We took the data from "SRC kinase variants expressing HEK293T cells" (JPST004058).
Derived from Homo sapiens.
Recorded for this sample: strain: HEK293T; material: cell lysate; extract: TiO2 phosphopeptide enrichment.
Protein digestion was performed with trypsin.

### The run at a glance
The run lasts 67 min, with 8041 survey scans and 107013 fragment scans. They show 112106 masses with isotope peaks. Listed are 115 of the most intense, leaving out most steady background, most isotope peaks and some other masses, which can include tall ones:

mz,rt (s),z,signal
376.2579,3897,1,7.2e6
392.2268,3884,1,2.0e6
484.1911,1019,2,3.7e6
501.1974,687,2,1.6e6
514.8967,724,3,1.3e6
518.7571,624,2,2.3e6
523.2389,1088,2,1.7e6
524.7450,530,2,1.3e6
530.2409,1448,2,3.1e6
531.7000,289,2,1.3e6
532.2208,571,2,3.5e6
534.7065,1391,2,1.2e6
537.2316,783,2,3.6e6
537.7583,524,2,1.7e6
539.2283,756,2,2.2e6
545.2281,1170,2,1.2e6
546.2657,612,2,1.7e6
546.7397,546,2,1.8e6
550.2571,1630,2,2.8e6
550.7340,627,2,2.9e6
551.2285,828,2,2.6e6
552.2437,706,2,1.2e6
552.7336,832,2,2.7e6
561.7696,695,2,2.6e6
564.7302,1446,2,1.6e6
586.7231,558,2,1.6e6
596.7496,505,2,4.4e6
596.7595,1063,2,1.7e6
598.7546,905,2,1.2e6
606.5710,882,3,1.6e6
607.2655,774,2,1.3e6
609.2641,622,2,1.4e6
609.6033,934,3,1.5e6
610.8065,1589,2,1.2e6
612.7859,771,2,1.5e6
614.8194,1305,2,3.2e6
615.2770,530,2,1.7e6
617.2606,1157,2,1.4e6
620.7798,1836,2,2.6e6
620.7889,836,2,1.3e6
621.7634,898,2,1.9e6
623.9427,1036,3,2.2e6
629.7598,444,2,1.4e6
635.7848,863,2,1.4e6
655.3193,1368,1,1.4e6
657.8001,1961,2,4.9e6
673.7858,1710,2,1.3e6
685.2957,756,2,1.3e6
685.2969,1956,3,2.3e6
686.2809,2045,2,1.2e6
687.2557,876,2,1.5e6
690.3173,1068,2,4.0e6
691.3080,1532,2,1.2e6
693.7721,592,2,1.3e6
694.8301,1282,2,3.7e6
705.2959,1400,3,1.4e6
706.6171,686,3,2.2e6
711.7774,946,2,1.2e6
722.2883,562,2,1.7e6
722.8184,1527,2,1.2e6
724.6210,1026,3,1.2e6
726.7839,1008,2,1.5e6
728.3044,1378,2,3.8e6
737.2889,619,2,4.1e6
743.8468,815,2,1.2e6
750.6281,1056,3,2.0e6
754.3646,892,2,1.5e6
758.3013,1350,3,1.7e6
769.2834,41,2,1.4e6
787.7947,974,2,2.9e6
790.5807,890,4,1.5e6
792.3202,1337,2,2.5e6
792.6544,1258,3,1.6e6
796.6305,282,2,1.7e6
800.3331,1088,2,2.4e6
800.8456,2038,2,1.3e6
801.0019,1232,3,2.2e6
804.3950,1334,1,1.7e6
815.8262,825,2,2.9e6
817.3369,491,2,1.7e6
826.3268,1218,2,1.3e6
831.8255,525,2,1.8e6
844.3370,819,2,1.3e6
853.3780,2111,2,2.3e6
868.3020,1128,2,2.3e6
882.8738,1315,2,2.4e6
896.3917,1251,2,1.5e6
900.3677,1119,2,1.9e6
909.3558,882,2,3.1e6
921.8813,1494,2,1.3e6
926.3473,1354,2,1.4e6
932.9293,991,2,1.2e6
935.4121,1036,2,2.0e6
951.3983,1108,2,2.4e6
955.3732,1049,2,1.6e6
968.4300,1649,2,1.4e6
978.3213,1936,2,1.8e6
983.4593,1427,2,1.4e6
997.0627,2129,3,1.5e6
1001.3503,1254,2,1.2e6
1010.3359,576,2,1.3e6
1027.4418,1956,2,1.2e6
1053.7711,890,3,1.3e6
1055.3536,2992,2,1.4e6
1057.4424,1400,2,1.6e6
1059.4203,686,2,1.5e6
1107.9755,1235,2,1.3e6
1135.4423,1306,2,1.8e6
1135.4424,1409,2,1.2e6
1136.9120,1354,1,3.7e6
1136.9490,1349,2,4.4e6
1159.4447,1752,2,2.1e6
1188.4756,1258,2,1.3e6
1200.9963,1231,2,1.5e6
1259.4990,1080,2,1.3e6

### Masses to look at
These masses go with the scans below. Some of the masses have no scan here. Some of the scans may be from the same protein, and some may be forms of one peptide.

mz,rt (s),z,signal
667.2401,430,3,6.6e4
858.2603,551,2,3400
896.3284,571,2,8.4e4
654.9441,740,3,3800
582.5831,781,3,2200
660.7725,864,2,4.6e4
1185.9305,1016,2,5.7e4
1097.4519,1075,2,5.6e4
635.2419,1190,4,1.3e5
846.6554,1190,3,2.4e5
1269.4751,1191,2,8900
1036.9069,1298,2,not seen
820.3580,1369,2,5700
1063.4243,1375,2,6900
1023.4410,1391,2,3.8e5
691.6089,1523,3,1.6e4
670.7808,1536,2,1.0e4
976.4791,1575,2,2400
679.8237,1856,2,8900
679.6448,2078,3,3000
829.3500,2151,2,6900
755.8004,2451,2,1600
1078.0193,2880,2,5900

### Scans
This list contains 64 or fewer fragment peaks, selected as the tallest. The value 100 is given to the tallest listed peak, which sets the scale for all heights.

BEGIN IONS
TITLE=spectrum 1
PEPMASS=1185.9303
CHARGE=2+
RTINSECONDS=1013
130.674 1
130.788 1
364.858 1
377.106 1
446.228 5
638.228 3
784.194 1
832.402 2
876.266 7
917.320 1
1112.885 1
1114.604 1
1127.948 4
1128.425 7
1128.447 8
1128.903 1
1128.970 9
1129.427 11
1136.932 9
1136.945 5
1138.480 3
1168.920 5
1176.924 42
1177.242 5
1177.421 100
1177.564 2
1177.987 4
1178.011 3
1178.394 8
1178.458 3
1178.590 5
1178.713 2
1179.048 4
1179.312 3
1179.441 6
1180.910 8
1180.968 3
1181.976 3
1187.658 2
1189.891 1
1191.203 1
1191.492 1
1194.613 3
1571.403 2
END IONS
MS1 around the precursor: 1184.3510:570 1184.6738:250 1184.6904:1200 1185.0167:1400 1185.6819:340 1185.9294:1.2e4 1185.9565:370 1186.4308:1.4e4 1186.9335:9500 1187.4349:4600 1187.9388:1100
Fragment matches: no ion series assigned
Candidate sequences: unassigned

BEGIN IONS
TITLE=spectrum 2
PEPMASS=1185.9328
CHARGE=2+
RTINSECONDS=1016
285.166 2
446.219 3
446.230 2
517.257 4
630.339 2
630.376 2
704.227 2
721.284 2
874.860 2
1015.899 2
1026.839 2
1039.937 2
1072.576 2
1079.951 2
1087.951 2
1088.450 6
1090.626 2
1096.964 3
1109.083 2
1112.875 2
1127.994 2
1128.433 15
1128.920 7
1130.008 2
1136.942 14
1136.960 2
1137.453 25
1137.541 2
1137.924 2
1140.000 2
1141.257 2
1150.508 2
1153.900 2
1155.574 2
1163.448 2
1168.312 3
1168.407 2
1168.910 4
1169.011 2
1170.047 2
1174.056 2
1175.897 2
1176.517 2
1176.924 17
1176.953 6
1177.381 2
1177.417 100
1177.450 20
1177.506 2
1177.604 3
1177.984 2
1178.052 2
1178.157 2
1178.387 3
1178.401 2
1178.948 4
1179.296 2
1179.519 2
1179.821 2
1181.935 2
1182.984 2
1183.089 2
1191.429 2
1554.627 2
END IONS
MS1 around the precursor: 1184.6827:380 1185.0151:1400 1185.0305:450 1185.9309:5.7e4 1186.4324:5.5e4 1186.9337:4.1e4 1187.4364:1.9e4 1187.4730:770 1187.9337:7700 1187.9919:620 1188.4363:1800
Fragment matches: 285.166 = b2 | 446.219 = y4 | 517.257 = y5 | 630.339 = y6 | 1112.875 = b19 2+ | 1136.942 = precursor-H3PO4 2+ | 1137.453 = precursor-H3PO4 2+ 13C | 1176.924 = precursor-H2O 2+ | 1177.417 = precursor-NH3 2+
Candidate sequences:
1. QRGS(ph)ETGS(ph)ETHES(ph)DLAPSDK (confidence 20%)
2. QRGS(ph)ET(ph)GSETHES(ph)DLAPSDK (confidence 10%)
3. QRGS(ph)ETGSET(ph)HES(ph)DLAPSDK (confidence 10%)
4. other (confidence 60%)

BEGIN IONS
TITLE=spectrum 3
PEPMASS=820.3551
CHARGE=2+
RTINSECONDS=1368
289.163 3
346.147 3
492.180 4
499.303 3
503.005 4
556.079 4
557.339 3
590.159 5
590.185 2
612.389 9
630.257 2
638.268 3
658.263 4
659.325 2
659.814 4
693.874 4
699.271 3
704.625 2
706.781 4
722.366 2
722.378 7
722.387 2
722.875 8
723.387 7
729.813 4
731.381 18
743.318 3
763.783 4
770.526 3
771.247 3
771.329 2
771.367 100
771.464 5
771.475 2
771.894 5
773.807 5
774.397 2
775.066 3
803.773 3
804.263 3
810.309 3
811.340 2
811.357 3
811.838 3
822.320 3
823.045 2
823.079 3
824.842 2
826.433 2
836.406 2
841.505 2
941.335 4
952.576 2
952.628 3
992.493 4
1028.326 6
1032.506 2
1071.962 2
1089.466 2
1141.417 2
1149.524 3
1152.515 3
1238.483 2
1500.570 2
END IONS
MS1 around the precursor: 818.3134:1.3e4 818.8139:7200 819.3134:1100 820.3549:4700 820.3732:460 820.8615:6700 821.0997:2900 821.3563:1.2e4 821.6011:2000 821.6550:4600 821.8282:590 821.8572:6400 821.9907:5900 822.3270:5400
Fragment matches: 289.163 = y2 | 499.303 = y4 | 590.159 = b5-H3PO4 | 612.389 = y5 | 659.325 = y11-H3PO4 2+ | 771.367 = precursor-H3PO4 2+ | 811.340 = precursor-H2O 2+ | 811.838 = precursor-NH3 2+ | 952.576 = y8 | 1028.326 = b8 | 1141.417 = b9 | 1238.483 = b10
Candidate sequences:
1. SHS(ph)ES(ph)PSRLPINR (confidence 80%)
2. S(ph)HSES(ph)PSRLPINR (confidence 15%)

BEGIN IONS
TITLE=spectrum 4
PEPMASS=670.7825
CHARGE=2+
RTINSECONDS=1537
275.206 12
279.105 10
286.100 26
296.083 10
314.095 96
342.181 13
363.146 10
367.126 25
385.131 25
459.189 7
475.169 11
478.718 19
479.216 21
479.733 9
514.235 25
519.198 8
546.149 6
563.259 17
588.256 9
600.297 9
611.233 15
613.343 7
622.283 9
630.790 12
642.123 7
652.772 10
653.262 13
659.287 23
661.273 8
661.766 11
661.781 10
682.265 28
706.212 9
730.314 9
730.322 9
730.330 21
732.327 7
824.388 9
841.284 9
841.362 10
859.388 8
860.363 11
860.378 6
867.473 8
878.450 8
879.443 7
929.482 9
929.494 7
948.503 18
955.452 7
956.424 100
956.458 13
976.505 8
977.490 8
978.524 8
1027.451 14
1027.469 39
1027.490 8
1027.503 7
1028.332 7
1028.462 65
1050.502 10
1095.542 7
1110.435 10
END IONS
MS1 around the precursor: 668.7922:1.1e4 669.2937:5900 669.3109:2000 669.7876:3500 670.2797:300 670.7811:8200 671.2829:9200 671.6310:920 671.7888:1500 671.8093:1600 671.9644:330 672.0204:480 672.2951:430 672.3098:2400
Fragment matches: no ion series assigned
Candidate sequences: unassigned

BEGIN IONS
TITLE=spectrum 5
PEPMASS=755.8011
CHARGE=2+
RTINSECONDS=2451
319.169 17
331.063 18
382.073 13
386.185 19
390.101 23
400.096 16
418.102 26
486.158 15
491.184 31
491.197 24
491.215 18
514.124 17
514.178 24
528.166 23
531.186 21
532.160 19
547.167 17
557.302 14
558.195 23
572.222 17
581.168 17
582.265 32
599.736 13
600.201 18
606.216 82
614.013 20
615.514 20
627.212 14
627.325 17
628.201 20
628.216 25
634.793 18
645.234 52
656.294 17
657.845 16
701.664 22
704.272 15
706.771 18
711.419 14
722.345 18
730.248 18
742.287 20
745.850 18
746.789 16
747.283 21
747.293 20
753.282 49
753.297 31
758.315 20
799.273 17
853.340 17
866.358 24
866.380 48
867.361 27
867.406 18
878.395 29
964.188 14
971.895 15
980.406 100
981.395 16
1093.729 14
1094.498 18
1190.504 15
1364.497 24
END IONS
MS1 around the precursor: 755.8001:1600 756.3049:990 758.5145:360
Fragment matches: 331.063 = b2 | 390.101 = a3 | 400.096 = b3-H2O | 418.102 = b3 | 491.184 = y3 | 531.186 = b4 | 582.265 = y9-NH3 2+ | 606.216 = y4 | 627.212 = b5-H2O | 628.201 = b5-NH3 | 645.234 = b5 | 746.789 = precursor-H2O 2+ | 747.283 = precursor-NH3 2+ | 747.293 = precursor-H2O 2+ 13C | 753.282 = y5 | 758.315 = b6 | 866.380 = y6 | 980.406 = y7 | 1364.497 = b10
Candidate sequences:
1. Y(ph)SSLNLFDTY(ph)K (confidence 99%)

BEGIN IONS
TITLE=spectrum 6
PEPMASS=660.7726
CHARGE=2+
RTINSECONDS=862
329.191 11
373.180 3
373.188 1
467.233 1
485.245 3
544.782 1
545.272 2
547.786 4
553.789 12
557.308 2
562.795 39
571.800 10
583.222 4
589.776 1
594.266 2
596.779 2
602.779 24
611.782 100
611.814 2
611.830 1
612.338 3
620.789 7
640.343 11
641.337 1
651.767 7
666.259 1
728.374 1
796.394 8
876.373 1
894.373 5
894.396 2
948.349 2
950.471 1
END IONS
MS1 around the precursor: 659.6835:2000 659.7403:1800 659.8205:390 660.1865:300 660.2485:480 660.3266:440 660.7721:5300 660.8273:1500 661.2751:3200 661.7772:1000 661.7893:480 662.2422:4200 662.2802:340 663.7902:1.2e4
Fragment matches: 329.191 = y3 | 373.180 = b3 | 485.245 = y5-H3PO4 | 557.308 = b5 | 583.222 = y5 | 611.782 = precursor-H3PO4 2+ | 640.343 = b6-H3PO4 | 651.767 = precursor-H2O 2+ | 666.259 = y6-H3PO4 | 894.373 = b8-H3PO4 | 948.349 = y8
Candidate sequences:
1. RTDALT(ph)SS(ph)PGR (confidence 75%)
2. RTDALT(ph)S(ph)SPGR (confidence 15%)

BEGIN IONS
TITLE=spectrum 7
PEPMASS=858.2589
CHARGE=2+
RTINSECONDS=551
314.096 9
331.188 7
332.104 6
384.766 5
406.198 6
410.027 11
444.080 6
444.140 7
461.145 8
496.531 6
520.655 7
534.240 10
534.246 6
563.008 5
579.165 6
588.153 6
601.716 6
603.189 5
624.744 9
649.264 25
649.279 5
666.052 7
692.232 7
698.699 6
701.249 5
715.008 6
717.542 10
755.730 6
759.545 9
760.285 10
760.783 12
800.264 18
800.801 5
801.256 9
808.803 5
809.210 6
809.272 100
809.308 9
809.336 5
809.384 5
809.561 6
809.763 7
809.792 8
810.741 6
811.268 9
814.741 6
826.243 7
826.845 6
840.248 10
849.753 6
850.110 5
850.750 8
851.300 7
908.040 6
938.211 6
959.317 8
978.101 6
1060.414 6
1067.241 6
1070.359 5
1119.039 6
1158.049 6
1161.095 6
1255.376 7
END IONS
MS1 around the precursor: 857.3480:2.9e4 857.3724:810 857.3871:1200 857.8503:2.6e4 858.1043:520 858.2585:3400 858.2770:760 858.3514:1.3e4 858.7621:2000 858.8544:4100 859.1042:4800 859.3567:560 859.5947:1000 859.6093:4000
Fragment matches: 314.096 = b3-H2O | 332.104 = b3 | 461.145 = b4 | 534.240 = y4 | 649.264 = y5 | 760.285 = y6-H2O | 809.272 = precursor-H3PO4 2+ | 814.741 = y12 2+ | 849.753 = precursor-NH3 2+ | 938.211 = b7 | 959.317 = y7 | 1067.241 = b8 | 1070.359 = y8-H2O | 1255.376 = y9
Candidate sequences:
1. SEDES(ph)ET(ph)EDEEEK (confidence 85%)
2. S(ph)EDESET(ph)EDEEEK (confidence 10%)

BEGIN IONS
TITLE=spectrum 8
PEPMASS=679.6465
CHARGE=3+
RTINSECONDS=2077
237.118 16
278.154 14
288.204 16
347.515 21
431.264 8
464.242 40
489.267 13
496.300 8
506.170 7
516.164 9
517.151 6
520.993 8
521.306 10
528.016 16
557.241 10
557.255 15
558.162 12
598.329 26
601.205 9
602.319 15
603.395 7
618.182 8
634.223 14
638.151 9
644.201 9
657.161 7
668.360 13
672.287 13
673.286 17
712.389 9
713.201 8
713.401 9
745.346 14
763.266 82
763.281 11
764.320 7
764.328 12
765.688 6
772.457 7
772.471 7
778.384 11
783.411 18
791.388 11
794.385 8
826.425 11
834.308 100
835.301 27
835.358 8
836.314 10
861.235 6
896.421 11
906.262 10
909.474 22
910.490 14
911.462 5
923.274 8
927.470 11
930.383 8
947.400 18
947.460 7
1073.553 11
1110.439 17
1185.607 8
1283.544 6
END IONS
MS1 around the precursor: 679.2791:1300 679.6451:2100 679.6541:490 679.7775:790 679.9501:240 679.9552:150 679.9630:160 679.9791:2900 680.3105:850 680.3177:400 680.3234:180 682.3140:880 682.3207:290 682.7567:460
Fragment matches: 521.306 = b5-H2O | 634.223 = y4 | 668.360 = b6 | 763.266 = y5 | 826.425 = b8 | 834.308 = y6 | 909.474 = b9-H2O | 927.470 = b9 | 947.400 = y7 | 1110.439 = y8 | 1185.607 = b11-H2O
Candidate sequences:
1. PVLTQESATYIAEEY(ph)SR (confidence 90%)

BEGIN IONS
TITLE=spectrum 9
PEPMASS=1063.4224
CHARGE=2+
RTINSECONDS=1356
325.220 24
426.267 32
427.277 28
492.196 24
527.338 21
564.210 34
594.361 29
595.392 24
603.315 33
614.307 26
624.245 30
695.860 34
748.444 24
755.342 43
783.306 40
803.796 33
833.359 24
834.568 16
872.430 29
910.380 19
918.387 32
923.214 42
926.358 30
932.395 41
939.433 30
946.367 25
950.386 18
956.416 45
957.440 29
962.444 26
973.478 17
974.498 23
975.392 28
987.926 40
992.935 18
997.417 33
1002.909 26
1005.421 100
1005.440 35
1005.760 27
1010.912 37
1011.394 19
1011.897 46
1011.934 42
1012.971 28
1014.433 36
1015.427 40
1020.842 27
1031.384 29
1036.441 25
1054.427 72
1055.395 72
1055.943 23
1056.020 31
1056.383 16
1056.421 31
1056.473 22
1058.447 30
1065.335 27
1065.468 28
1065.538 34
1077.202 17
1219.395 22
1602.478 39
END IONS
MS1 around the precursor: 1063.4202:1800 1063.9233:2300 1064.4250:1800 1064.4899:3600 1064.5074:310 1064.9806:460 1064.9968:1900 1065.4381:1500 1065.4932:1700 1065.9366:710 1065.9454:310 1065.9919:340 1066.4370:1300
Fragment matches: 325.220 = b3 | 426.267 = b4 | 492.196 = y5 | 564.210 = int PTS(ph)PT | 594.361 = b6-H3PO4 | 833.359 = b15-H3PO4 2+ | 872.430 = b8-H2O | 973.478 = b9-H3PO4 | 975.392 = b17 2+ | 1010.912 = b18 2+ | 1014.433 = precursor-H3PO4 2+ | 1054.427 = precursor-H2O 2+ | 1055.395 = y10
Candidate sequences:
1. KPVTVS(ph)PTT(ph)PTS(ph)PTEGEAS (confidence 45%)
2. KPVTVS(ph)PT(ph)TPTS(ph)PTEGEAS (confidence 30%)
3. other (confidence 25%)

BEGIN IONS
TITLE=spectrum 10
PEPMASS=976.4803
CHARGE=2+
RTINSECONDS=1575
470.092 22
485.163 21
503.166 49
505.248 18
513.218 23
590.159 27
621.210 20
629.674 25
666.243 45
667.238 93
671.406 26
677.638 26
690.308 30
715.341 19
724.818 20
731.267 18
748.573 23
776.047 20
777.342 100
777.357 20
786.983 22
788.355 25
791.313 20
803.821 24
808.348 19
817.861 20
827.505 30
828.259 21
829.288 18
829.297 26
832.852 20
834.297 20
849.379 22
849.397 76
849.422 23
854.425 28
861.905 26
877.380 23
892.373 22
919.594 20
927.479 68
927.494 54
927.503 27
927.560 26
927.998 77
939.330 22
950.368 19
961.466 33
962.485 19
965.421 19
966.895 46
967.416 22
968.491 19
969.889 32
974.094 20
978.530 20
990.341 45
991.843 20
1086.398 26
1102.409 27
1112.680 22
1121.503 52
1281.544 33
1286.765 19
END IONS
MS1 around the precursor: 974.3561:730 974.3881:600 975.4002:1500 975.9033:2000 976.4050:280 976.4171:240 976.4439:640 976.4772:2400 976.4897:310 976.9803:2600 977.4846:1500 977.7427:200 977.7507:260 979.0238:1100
Fragment matches: 671.406 = y6 | 827.505 = y7 | 854.425 = b16-H3PO4 2+ | 927.494 = precursor-H3PO4 2+ | 927.998 = precursor-H3PO4 2+ 13C | 939.330 = b8 | 1112.680 = y10 | 1281.544 = b11
Candidate sequences:
1. S(ph)QEGTQEVSVRPSVIQK (confidence 85%)
2. other (confidence 15%)
Looks chimeric with: DDSGQYYC(cam)IASNDAGSAR, charge 2, m/z 975.40; its peaks: 777.342 = y8 | 829.297 = b7 | 961.466 = y10 | 1102.409 = b9 | 1121.503 = y11

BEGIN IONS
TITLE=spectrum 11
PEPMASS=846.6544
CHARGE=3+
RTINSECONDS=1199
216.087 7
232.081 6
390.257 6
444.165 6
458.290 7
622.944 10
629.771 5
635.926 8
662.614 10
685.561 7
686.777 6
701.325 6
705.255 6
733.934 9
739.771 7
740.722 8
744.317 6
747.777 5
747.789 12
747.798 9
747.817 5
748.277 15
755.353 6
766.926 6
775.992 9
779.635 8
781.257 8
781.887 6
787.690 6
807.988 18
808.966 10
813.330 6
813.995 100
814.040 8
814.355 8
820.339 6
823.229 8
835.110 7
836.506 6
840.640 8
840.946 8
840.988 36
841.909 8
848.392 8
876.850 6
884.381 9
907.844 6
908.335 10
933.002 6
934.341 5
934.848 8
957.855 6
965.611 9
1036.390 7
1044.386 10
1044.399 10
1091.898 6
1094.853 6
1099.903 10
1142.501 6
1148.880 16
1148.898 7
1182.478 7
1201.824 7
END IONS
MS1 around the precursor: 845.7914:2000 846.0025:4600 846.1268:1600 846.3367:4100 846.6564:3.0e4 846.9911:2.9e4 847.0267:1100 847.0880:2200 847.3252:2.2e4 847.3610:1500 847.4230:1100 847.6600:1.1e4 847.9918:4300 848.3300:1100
Fragment matches: 686.777 = b11 2+ | 747.789 = y13 2+ | 755.353 = y7 | 813.995 = precursor-H3PO4 3+ | 840.640 = precursor-H2O 3+ | 840.988 = precursor-NH3 3+ | 884.381 = y8 | 907.844 = b15-H3PO4 2+ | 934.341 = y16 2+ | 934.848 = y16 2+ 13C | 1036.390 = b18-H3PO4 2+ | 1044.386 = b8 | 1099.903 = y19-H3PO4 2+ | 1148.880 = y19 2+
Candidate sequences:
1. LKFS(ph)DEEDGRDS(ph)DEEGAEGHR (confidence 90%)

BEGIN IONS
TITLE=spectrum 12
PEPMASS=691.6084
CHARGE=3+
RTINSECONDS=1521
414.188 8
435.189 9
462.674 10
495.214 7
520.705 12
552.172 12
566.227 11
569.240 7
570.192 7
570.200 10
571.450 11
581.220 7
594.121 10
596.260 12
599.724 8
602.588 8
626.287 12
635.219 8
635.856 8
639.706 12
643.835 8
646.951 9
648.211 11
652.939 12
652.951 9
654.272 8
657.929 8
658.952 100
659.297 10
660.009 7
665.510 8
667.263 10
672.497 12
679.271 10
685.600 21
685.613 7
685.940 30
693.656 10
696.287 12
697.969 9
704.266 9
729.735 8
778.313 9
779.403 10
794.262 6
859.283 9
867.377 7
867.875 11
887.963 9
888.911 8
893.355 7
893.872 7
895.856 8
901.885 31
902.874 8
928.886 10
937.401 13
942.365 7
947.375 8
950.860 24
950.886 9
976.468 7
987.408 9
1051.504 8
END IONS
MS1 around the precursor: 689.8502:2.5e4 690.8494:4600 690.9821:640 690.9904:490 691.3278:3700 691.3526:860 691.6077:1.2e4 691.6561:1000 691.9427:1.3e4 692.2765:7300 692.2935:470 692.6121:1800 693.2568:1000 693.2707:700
Fragment matches: 462.674 = b8-H3PO4 2+ | 552.172 = b5-H2O | 639.706 = b11-NH3 2+ | 648.211 = b11 2+ | 658.952 = precursor-H3PO4 3+ | 685.600 = precursor-H2O 3+ | 685.940 = precursor-NH3 3+ | 729.735 = b12 2+ | 794.262 = b13 2+ | 867.377 = y14 2+ | 867.875 = y14 2+ 13C | 901.885 = y15-H3PO4 2+ | 937.401 = y16-H3PO4 2+ | 942.365 = y15-NH3 2+ | 950.860 = y15 2+ | 976.468 = y8-H2O | 1051.504 = y9
Candidate sequences:
1. TAS(ph)ETRS(ph)EGSEYEEIPK (confidence 15%)
2. TAS(ph)ETRSEGSEY(ph)EEIPK (confidence 10%)
3. TASETRS(ph)EGSEY(ph)EEIPK (confidence 10%)
4. TASETRSEGS(ph)EY(ph)EEIPK (confidence 10%)
5. other (confidence 55%)

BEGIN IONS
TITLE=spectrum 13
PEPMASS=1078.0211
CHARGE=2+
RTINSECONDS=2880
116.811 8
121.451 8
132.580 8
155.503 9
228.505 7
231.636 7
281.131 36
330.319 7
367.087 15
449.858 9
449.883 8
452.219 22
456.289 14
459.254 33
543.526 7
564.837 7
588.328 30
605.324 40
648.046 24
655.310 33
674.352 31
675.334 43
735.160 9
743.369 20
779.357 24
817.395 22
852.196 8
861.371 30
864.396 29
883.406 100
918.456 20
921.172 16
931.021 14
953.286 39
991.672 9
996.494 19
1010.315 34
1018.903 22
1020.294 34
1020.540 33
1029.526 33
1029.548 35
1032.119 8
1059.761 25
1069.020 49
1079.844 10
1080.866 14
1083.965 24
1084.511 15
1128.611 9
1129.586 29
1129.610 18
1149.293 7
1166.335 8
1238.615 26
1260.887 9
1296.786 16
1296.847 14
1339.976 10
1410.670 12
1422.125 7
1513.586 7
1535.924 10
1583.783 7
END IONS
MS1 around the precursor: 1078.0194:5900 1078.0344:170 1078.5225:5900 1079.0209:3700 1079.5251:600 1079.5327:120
Fragment matches: 459.254 = b4-H2O | 605.324 = b5 | 674.352 = b6-H2O | 675.334 = y5 | 817.395 = y7 | 883.406 = y16 2+ | 918.456 = y8 | 996.494 = y18 2+ | 1069.020 = precursor-H2O 2+ | 1128.611 = y10
Candidate sequences:
1. YLLSQSS(ph)PAPLTAAEEELR (confidence 65%)
2. YLLSQS(ph)SPAPLTAAEEELR (confidence 20%)
3. other (confidence 15%)

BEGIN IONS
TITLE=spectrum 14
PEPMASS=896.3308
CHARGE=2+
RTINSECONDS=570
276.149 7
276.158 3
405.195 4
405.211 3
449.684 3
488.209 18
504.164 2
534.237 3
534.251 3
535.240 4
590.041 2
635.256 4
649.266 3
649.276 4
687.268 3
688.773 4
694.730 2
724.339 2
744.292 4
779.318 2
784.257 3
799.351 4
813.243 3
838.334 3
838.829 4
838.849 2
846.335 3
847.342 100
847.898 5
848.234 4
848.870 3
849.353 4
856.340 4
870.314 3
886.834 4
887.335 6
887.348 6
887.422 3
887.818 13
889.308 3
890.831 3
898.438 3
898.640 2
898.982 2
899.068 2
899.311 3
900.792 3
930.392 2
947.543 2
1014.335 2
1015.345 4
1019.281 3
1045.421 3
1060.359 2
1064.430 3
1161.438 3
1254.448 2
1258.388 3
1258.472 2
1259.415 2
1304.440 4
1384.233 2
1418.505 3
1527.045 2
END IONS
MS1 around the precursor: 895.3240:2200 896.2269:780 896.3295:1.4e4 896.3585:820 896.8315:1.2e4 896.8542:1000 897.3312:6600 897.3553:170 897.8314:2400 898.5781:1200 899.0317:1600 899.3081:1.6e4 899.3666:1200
Against scan 7, the neutral mass is about 76.14 Da heavier. Recurring here: scan 7's y4 and y5. Moved by the same mass: scan 7's b7 to 1014.335 (b8 here).
Fragment matches: 276.158 = y2 | 405.195 = y3 | 488.209 = b4 | 534.237 = y4 | 649.266 = y5 | 784.257 = b6 | 847.342 = precursor-H3PO4 2+ | 887.335 = precursor-H2O 2+ | 887.818 = precursor-NH3 2+ | 1014.335 = b8 | 1045.421 = b9-H3PO4 | 1258.388 = b10 | 1304.440 = y10 | 1418.505 = b12-H3PO4
Candidate sequences:
1. RSEDES(ph)ETEDEEEK (confidence 90%)
2. RSEDESET(ph)EDEEEK (confidence 10%)

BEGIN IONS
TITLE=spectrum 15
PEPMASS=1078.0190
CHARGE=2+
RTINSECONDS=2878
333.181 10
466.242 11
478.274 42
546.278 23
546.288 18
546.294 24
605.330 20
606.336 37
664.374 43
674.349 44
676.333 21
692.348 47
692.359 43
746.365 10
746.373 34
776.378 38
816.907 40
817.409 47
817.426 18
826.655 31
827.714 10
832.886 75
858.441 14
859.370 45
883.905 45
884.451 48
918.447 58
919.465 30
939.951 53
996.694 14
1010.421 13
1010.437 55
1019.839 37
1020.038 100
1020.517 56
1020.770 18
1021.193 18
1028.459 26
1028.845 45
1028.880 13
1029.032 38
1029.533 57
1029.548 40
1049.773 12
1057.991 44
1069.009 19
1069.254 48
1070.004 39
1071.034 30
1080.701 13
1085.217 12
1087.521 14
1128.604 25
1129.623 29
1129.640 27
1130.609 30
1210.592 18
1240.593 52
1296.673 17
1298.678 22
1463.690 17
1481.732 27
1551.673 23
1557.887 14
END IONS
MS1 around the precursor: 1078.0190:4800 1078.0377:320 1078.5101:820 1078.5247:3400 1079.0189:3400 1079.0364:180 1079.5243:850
Fragment matches: 546.288 = y4 | 605.330 = b5 | 674.349 = b6-H2O | 692.359 = b6 | 746.365 = y6 | 817.409 = y7 | 858.441 = b8-H3PO4 | 859.370 = b7 | 918.447 = y8 | 939.951 = y17 2+ | 1010.421 = b9-NH3 | 1029.032 = precursor-H3PO4 2+ | 1029.533 = precursor-H3PO4 2+ 13C | 1069.009 = precursor-H2O 2+ | 1128.604 = y10 | 1296.673 = y12 | 1463.690 = y13
Candidate sequences:
1. YLLSQSS(ph)PAPLTAAEEELR (confidence 95%)

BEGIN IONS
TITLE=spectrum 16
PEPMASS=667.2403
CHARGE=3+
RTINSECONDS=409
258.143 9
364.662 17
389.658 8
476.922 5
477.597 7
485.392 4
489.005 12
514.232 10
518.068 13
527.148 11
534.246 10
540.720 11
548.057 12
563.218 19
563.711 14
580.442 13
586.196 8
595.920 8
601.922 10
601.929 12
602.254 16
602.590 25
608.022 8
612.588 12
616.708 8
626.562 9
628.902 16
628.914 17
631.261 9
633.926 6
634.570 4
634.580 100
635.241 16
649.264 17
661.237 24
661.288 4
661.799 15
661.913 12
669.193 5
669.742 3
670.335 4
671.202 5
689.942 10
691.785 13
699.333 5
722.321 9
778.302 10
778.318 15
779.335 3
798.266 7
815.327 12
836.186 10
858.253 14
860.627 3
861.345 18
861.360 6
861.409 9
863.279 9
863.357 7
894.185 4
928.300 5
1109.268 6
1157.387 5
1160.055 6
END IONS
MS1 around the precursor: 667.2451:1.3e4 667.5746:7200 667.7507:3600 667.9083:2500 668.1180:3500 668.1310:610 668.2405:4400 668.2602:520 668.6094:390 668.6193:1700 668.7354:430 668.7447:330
Fragment matches: 258.143 = y2-H2O | 364.662 = b6-NH3 2+ | 389.658 = y6 2+ | 534.246 = y4 | 631.261 = y5-H2O | 634.580 = precursor-H3PO4 3+ | 649.264 = y5 | 661.237 = precursor-H2O 3+ | 778.318 = y6 | 798.266 = b12 2+ | 858.253 = y13 2+ | 861.345 = y7-H3PO4 | 1157.387 = y9-H3PO4
Candidate sequences:
1. KRSEDES(ph)ET(ph)EDEEEK (confidence 60%)
2. KRS(ph)EDESET(ph)EDEEEK (confidence 20%)
3. KRS(ph)EDES(ph)ETEDEEEK (confidence 15%)

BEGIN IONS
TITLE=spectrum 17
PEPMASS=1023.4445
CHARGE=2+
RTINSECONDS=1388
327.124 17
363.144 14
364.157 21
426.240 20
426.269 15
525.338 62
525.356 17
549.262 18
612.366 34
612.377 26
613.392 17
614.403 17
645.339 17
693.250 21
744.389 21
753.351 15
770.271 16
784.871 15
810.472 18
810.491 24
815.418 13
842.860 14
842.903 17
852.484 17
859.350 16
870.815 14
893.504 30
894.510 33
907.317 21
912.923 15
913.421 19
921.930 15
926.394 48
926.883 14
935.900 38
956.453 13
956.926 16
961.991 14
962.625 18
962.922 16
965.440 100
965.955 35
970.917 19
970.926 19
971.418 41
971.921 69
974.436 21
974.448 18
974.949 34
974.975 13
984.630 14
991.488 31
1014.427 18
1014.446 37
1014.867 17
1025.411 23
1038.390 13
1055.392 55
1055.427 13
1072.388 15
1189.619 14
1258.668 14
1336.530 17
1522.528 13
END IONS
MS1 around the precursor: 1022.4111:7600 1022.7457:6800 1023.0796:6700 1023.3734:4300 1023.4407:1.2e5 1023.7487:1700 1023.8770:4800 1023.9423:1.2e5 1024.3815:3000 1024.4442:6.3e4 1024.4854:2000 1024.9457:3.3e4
Fragment matches: 426.269 = b4 | 525.338 = b5 | 612.377 = b6 | 693.250 = int PTS(ph)PTE | 810.472 = b8 | 893.504 = b9-H3PO4 | 894.510 = b9-H3PO4 13C | 921.930 = b18-H3PO4 2+ | 926.394 = b17-H2O 2+ | 926.883 = b17-NH3 2+ | 970.917 = b18 2+ | 971.418 = b18 2+ 13C | 971.921 = b18 2+ 13C2 | 974.448 = precursor-H3PO4 2+ | 974.949 = precursor-H3PO4 2+ 13C | 991.488 = b9 | 1014.427 = precursor-H2O 2+ | 1055.392 = y10 | 1336.530 = y13-H3PO4
Candidate sequences:
1. KPVTVSPTT(ph)PTS(ph)PTEGEAS (confidence 80%)
2. KPVTVSPTT(ph)PT(ph)SPTEGEAS (confidence 5%)
3. other (confidence 15%)

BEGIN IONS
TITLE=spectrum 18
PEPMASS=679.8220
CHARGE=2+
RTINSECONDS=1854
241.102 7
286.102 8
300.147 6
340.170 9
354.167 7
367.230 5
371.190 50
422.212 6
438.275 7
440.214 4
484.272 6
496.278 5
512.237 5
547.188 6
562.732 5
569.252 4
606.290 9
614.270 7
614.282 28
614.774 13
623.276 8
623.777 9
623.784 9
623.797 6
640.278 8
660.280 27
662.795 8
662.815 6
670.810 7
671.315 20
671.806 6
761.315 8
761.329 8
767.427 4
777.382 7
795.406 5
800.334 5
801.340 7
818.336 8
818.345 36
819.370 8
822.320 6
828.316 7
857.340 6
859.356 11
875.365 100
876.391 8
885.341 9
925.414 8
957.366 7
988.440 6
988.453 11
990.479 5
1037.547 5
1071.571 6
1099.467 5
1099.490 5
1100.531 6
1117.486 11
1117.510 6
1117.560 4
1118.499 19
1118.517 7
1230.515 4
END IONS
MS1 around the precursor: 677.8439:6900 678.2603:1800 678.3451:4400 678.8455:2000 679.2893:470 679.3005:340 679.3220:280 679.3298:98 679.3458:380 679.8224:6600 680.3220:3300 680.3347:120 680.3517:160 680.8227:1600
Fragment matches: 354.167 = b3-NH3 | 371.190 = b3 | 484.272 = b4 | 547.188 = y3 | 614.270 = y10-H2O 2+ | 614.774 = y10-NH3 2+ | 623.276 = y10 2+ | 623.777 = y10 2+ 13C | 660.280 = y4 | 670.810 = precursor-H2O 2+ | 671.315 = precursor-NH3 2+ | 761.329 = y5 | 800.334 = y6-H2O | 818.345 = y6 | 857.340 = y7-H2O | 875.365 = y7 | 988.453 = y8 | 1099.490 = y9-H2O | 1117.486 = y9
Candidate sequences:
1. LQELGGTLEY(ph)R (confidence 99%)

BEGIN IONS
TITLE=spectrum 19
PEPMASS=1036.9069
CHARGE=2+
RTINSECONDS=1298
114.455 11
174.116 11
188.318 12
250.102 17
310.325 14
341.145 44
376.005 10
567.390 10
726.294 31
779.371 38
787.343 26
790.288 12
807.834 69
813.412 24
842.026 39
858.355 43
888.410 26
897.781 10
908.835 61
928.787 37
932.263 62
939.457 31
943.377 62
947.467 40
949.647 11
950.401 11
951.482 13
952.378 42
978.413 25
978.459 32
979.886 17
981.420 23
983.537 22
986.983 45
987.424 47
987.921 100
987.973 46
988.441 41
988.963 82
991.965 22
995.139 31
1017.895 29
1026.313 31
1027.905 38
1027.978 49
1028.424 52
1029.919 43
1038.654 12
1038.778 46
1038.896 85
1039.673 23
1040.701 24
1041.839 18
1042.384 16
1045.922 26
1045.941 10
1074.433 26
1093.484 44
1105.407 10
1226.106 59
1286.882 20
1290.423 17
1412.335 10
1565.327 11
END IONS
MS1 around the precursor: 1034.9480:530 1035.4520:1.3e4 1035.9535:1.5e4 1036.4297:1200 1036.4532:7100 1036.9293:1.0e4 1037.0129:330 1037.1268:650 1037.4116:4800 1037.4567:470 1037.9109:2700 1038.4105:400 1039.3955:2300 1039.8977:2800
Fragment matches: 726.294 = b6 | 858.355 = y6 | 987.424 = y7 | 987.921 = precursor-H3PO4 2+ | 988.441 = b10-H3PO4 | 1027.905 = precursor-H2O 2+ | 1074.433 = y8
Candidate sequences:
1. T(ph)ASETRSEGSEY(ph)EEIPK (confidence 75%)
2. other (confidence 25%)

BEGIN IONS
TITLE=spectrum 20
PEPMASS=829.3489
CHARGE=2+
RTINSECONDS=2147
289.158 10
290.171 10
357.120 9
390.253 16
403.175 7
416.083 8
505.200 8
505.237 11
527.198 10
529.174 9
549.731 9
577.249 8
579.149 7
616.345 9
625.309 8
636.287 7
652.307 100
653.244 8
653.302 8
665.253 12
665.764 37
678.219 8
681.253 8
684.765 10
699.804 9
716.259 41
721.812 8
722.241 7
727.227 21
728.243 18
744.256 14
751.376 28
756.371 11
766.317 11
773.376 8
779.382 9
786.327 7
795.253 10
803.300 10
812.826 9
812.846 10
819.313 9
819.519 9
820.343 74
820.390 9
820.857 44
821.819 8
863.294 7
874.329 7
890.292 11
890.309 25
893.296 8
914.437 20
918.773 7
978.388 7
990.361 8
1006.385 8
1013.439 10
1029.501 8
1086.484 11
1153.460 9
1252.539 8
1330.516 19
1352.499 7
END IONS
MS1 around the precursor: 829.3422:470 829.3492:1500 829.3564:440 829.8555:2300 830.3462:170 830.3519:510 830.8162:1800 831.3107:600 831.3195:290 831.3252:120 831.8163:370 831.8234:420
Fragment matches: 289.158 = y2 | 416.083 = int Y(ph)GD | 505.237 = y4 | 579.149 = int Y(ph)GDY | 652.307 = y5 | 665.253 = y10 2+ | 721.812 = y11 2+ | 727.227 = b6-NH3 | 744.256 = b6 | 751.376 = y6 | 820.343 = precursor-H2O 2+ | 890.292 = b7-NH3 | 914.437 = y7 | 1006.385 = b8 | 1086.484 = y9 | 1153.460 = b9 | 1352.499 = b11-NH3
Candidate sequences:
1. QSLY(ph)GDYVFDTNR (confidence 98%)

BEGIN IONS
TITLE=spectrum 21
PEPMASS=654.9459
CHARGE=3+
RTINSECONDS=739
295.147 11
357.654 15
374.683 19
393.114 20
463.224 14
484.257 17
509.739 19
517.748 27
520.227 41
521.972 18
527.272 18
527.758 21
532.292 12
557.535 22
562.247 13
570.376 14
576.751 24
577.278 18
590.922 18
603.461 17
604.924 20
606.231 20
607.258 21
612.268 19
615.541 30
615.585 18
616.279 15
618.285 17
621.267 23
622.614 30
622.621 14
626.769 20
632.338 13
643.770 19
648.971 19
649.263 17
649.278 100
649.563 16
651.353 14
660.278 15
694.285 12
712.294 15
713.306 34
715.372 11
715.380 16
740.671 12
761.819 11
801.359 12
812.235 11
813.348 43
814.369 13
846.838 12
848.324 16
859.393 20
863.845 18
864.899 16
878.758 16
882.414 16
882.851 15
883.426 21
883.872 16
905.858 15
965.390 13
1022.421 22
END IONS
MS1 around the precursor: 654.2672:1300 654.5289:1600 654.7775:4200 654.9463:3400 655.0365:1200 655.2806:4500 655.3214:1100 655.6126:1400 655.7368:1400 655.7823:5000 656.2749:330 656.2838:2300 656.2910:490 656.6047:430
Fragment matches: 577.278 = b12-H3PO4 2+ | 649.263 = precursor-NH3 3+ | 651.353 = b7-H3PO4 | 694.285 = y6-H2O | 712.294 = y6 | 715.372 = y7-H3PO4 | 813.348 = y7 | 882.414 = y17-H3PO4 2+ | 882.851 = y16 2+ | 965.390 = b9 | 1022.421 = b10
Candidate sequences:
1. TPASKS(ph)PSEGQTATTS(ph)PR (confidence 35%)
2. T(ph)PASKSPSEGQTATTS(ph)PR (confidence 10%)
3. TPASKS(ph)PSEGQTATT(ph)SPR (confidence 10%)
4. TPASKSPS(ph)EGQTATTS(ph)PR (confidence 5%)
5. other (confidence 40%)

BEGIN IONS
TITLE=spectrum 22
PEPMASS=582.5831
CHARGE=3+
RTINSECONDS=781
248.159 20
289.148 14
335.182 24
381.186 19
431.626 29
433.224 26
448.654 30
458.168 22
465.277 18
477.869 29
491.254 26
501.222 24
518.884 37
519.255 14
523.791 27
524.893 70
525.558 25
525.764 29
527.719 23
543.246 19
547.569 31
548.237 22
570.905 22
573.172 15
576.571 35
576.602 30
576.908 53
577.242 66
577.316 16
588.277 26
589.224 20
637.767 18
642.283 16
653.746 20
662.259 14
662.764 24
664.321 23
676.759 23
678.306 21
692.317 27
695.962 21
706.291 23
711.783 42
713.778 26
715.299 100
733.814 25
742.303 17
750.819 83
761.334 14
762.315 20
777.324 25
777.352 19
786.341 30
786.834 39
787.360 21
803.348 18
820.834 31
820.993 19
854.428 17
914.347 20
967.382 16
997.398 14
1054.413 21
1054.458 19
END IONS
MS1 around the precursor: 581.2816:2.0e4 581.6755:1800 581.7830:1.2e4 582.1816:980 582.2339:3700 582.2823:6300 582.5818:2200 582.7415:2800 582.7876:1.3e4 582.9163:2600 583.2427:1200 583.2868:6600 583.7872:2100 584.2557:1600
Fragment matches: 248.159 = y2 | 381.186 = int AAHT | 491.254 = y4-H2O | 527.719 = y8 2+ | 573.172 = int NTY(ph)N | 576.571 = precursor-H2O 3+ | 576.908 = precursor-NH3 3+ | 577.242 = precursor-NH3 3+ 13C | 637.767 = y10-H2O 2+ | 664.321 = a7 | 692.317 = b7 | 706.291 = y11-H2O 2+ | 715.299 = y11 2+ | 742.303 = y12-NH3 2+ | 750.819 = y12 2+ | 761.334 = b8-H2O | 777.324 = y13-H2O 2+ | 786.341 = y13 2+ | 820.834 = y14-H2O 2+ | 967.382 = y7 | 1054.413 = y8
Candidate sequences:
1. SSAAHTHSNTY(ph)NFTK (confidence 90%)

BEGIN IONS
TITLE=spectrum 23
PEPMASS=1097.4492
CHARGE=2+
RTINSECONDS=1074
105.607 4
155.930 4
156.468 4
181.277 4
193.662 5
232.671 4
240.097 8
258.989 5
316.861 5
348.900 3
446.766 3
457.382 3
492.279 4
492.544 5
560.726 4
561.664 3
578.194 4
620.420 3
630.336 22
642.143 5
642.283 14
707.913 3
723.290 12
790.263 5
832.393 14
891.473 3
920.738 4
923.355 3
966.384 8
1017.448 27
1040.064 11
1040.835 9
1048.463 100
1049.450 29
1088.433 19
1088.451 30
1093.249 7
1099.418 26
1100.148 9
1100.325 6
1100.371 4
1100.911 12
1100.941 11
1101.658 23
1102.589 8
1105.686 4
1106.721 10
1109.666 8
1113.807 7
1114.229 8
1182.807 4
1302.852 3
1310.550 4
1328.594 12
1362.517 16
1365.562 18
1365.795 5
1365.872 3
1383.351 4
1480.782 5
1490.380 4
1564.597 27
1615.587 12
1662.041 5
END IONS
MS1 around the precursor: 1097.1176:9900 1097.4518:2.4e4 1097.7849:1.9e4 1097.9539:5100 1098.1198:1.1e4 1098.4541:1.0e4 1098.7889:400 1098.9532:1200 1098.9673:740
Fragment matches: 630.336 = y6 | 642.283 = b6 | 832.393 = y8 | 923.355 = b17 2+ | 1048.463 = precursor-H3PO4 2+ | 1088.451 = precursor-H2O 2+ | 1310.550 = y12-H2O | 1328.594 = y12 | 1362.517 = b12
Candidate sequences:
1. (pyro)-QRGSETGS(ph)ETHESDLAPSDK (confidence 70%)
2. (pyro)-QRGS(ph)ETGSETHESDLAPSDK (confidence 10%)
3. (pyro)-QRGSETGSET(ph)HESDLAPSDK (confidence 5%)
4. other (confidence 15%)

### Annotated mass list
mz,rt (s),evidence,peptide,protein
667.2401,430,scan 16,KRSEDES(ph)ET(ph)EDEEEK (site uncertain),MCM3
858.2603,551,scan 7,SEDES(ph)ET(ph)EDEEEK (site uncertain),MCM3
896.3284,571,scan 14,RSEDES(ph)ETEDEEEK (site uncertain),MCM3
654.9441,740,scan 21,TPASKS(ph)PSEGQTATTS(ph)PR (only a guess),"APC, if the peptide is right"
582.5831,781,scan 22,SSAAHTHSNTY(ph)NFTK,APC
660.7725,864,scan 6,RTDALT(ph)SS(ph)PGR (site uncertain),MCM2
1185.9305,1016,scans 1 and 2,QRGS(ph)ETGS(ph)ETHES(ph)DLAPSDK (only a guess),"PRRC2A, if the peptide is right"
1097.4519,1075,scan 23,(pyro)-QRGSETGS(ph)ETHESDLAPSDK (site uncertain),PRRC2A
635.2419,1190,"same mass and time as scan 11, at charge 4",LKFS(ph)DEEDGRDS(ph)DEEGAEGHR,PRRC2A
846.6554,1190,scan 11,LKFS(ph)DEEDGRDS(ph)DEEGAEGHR,PRRC2A
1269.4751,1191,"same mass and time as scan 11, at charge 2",LKFS(ph)DEEDGRDS(ph)DEEGAEGHR,PRRC2A
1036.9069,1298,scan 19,T(ph)ASETRSEGSEY(ph)EEIPK (uncertain),"PRRC2A, if the peptide is right"
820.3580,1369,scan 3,SHS(ph)ES(ph)PSRLPINR (site uncertain),APC
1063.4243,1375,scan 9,KPVTVS(ph)PTT(ph)PTS(ph)PTEGEAS (only a guess),"DYNC1LI1, if the peptide is right"
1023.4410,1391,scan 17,KPVTVSPTT(ph)PTS(ph)PTEGEAS (site uncertain),DYNC1LI1
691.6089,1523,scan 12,TAS(ph)ETRS(ph)EGSEYEEIPK (only a guess),"PRRC2A, if the peptide is right"
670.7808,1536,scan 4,not assigned,-
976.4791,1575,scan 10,S(ph)QEGTQEVSVRPSVIQK,ZDBF2
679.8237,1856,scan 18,LQELGGTLEY(ph)R,THTPA
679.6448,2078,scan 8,PVLTQESATYIAEEY(ph)SR,MCM3
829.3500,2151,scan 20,QSLY(ph)GDYVFDTNR,APC
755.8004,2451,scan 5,Y(ph)SSLNLFDTY(ph)K,PRRC2A
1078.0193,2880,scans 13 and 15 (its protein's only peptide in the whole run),YLLSQSS(ph)PAPLTAAEEELR,TWF1 (rests on one peptide)

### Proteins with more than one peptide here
- Scans 3, 20 and 22: 3 peptides of Adenomatous polyposis coli protein (APC, P25054). These scans cover residues 793-805, 925-939 and 2531-2543 of its 2843 residues. Scan 21 may belong here too.
- Scans 5, 11 and 23: 3 peptides of Protein PRRC2A (PRRC2A, P48634). These scans cover residues 17-27, 339-359 and 1103-1122 of its 2157 residues. Scans 2, 12 and 19 may belong here too.
- Scans 7, 8, 14 and 16: 4 peptides of DNA replication licensing factor MCM3 (MCM3, P25205). These scans cover residues 580-596 and 666-680 of its 808 residues.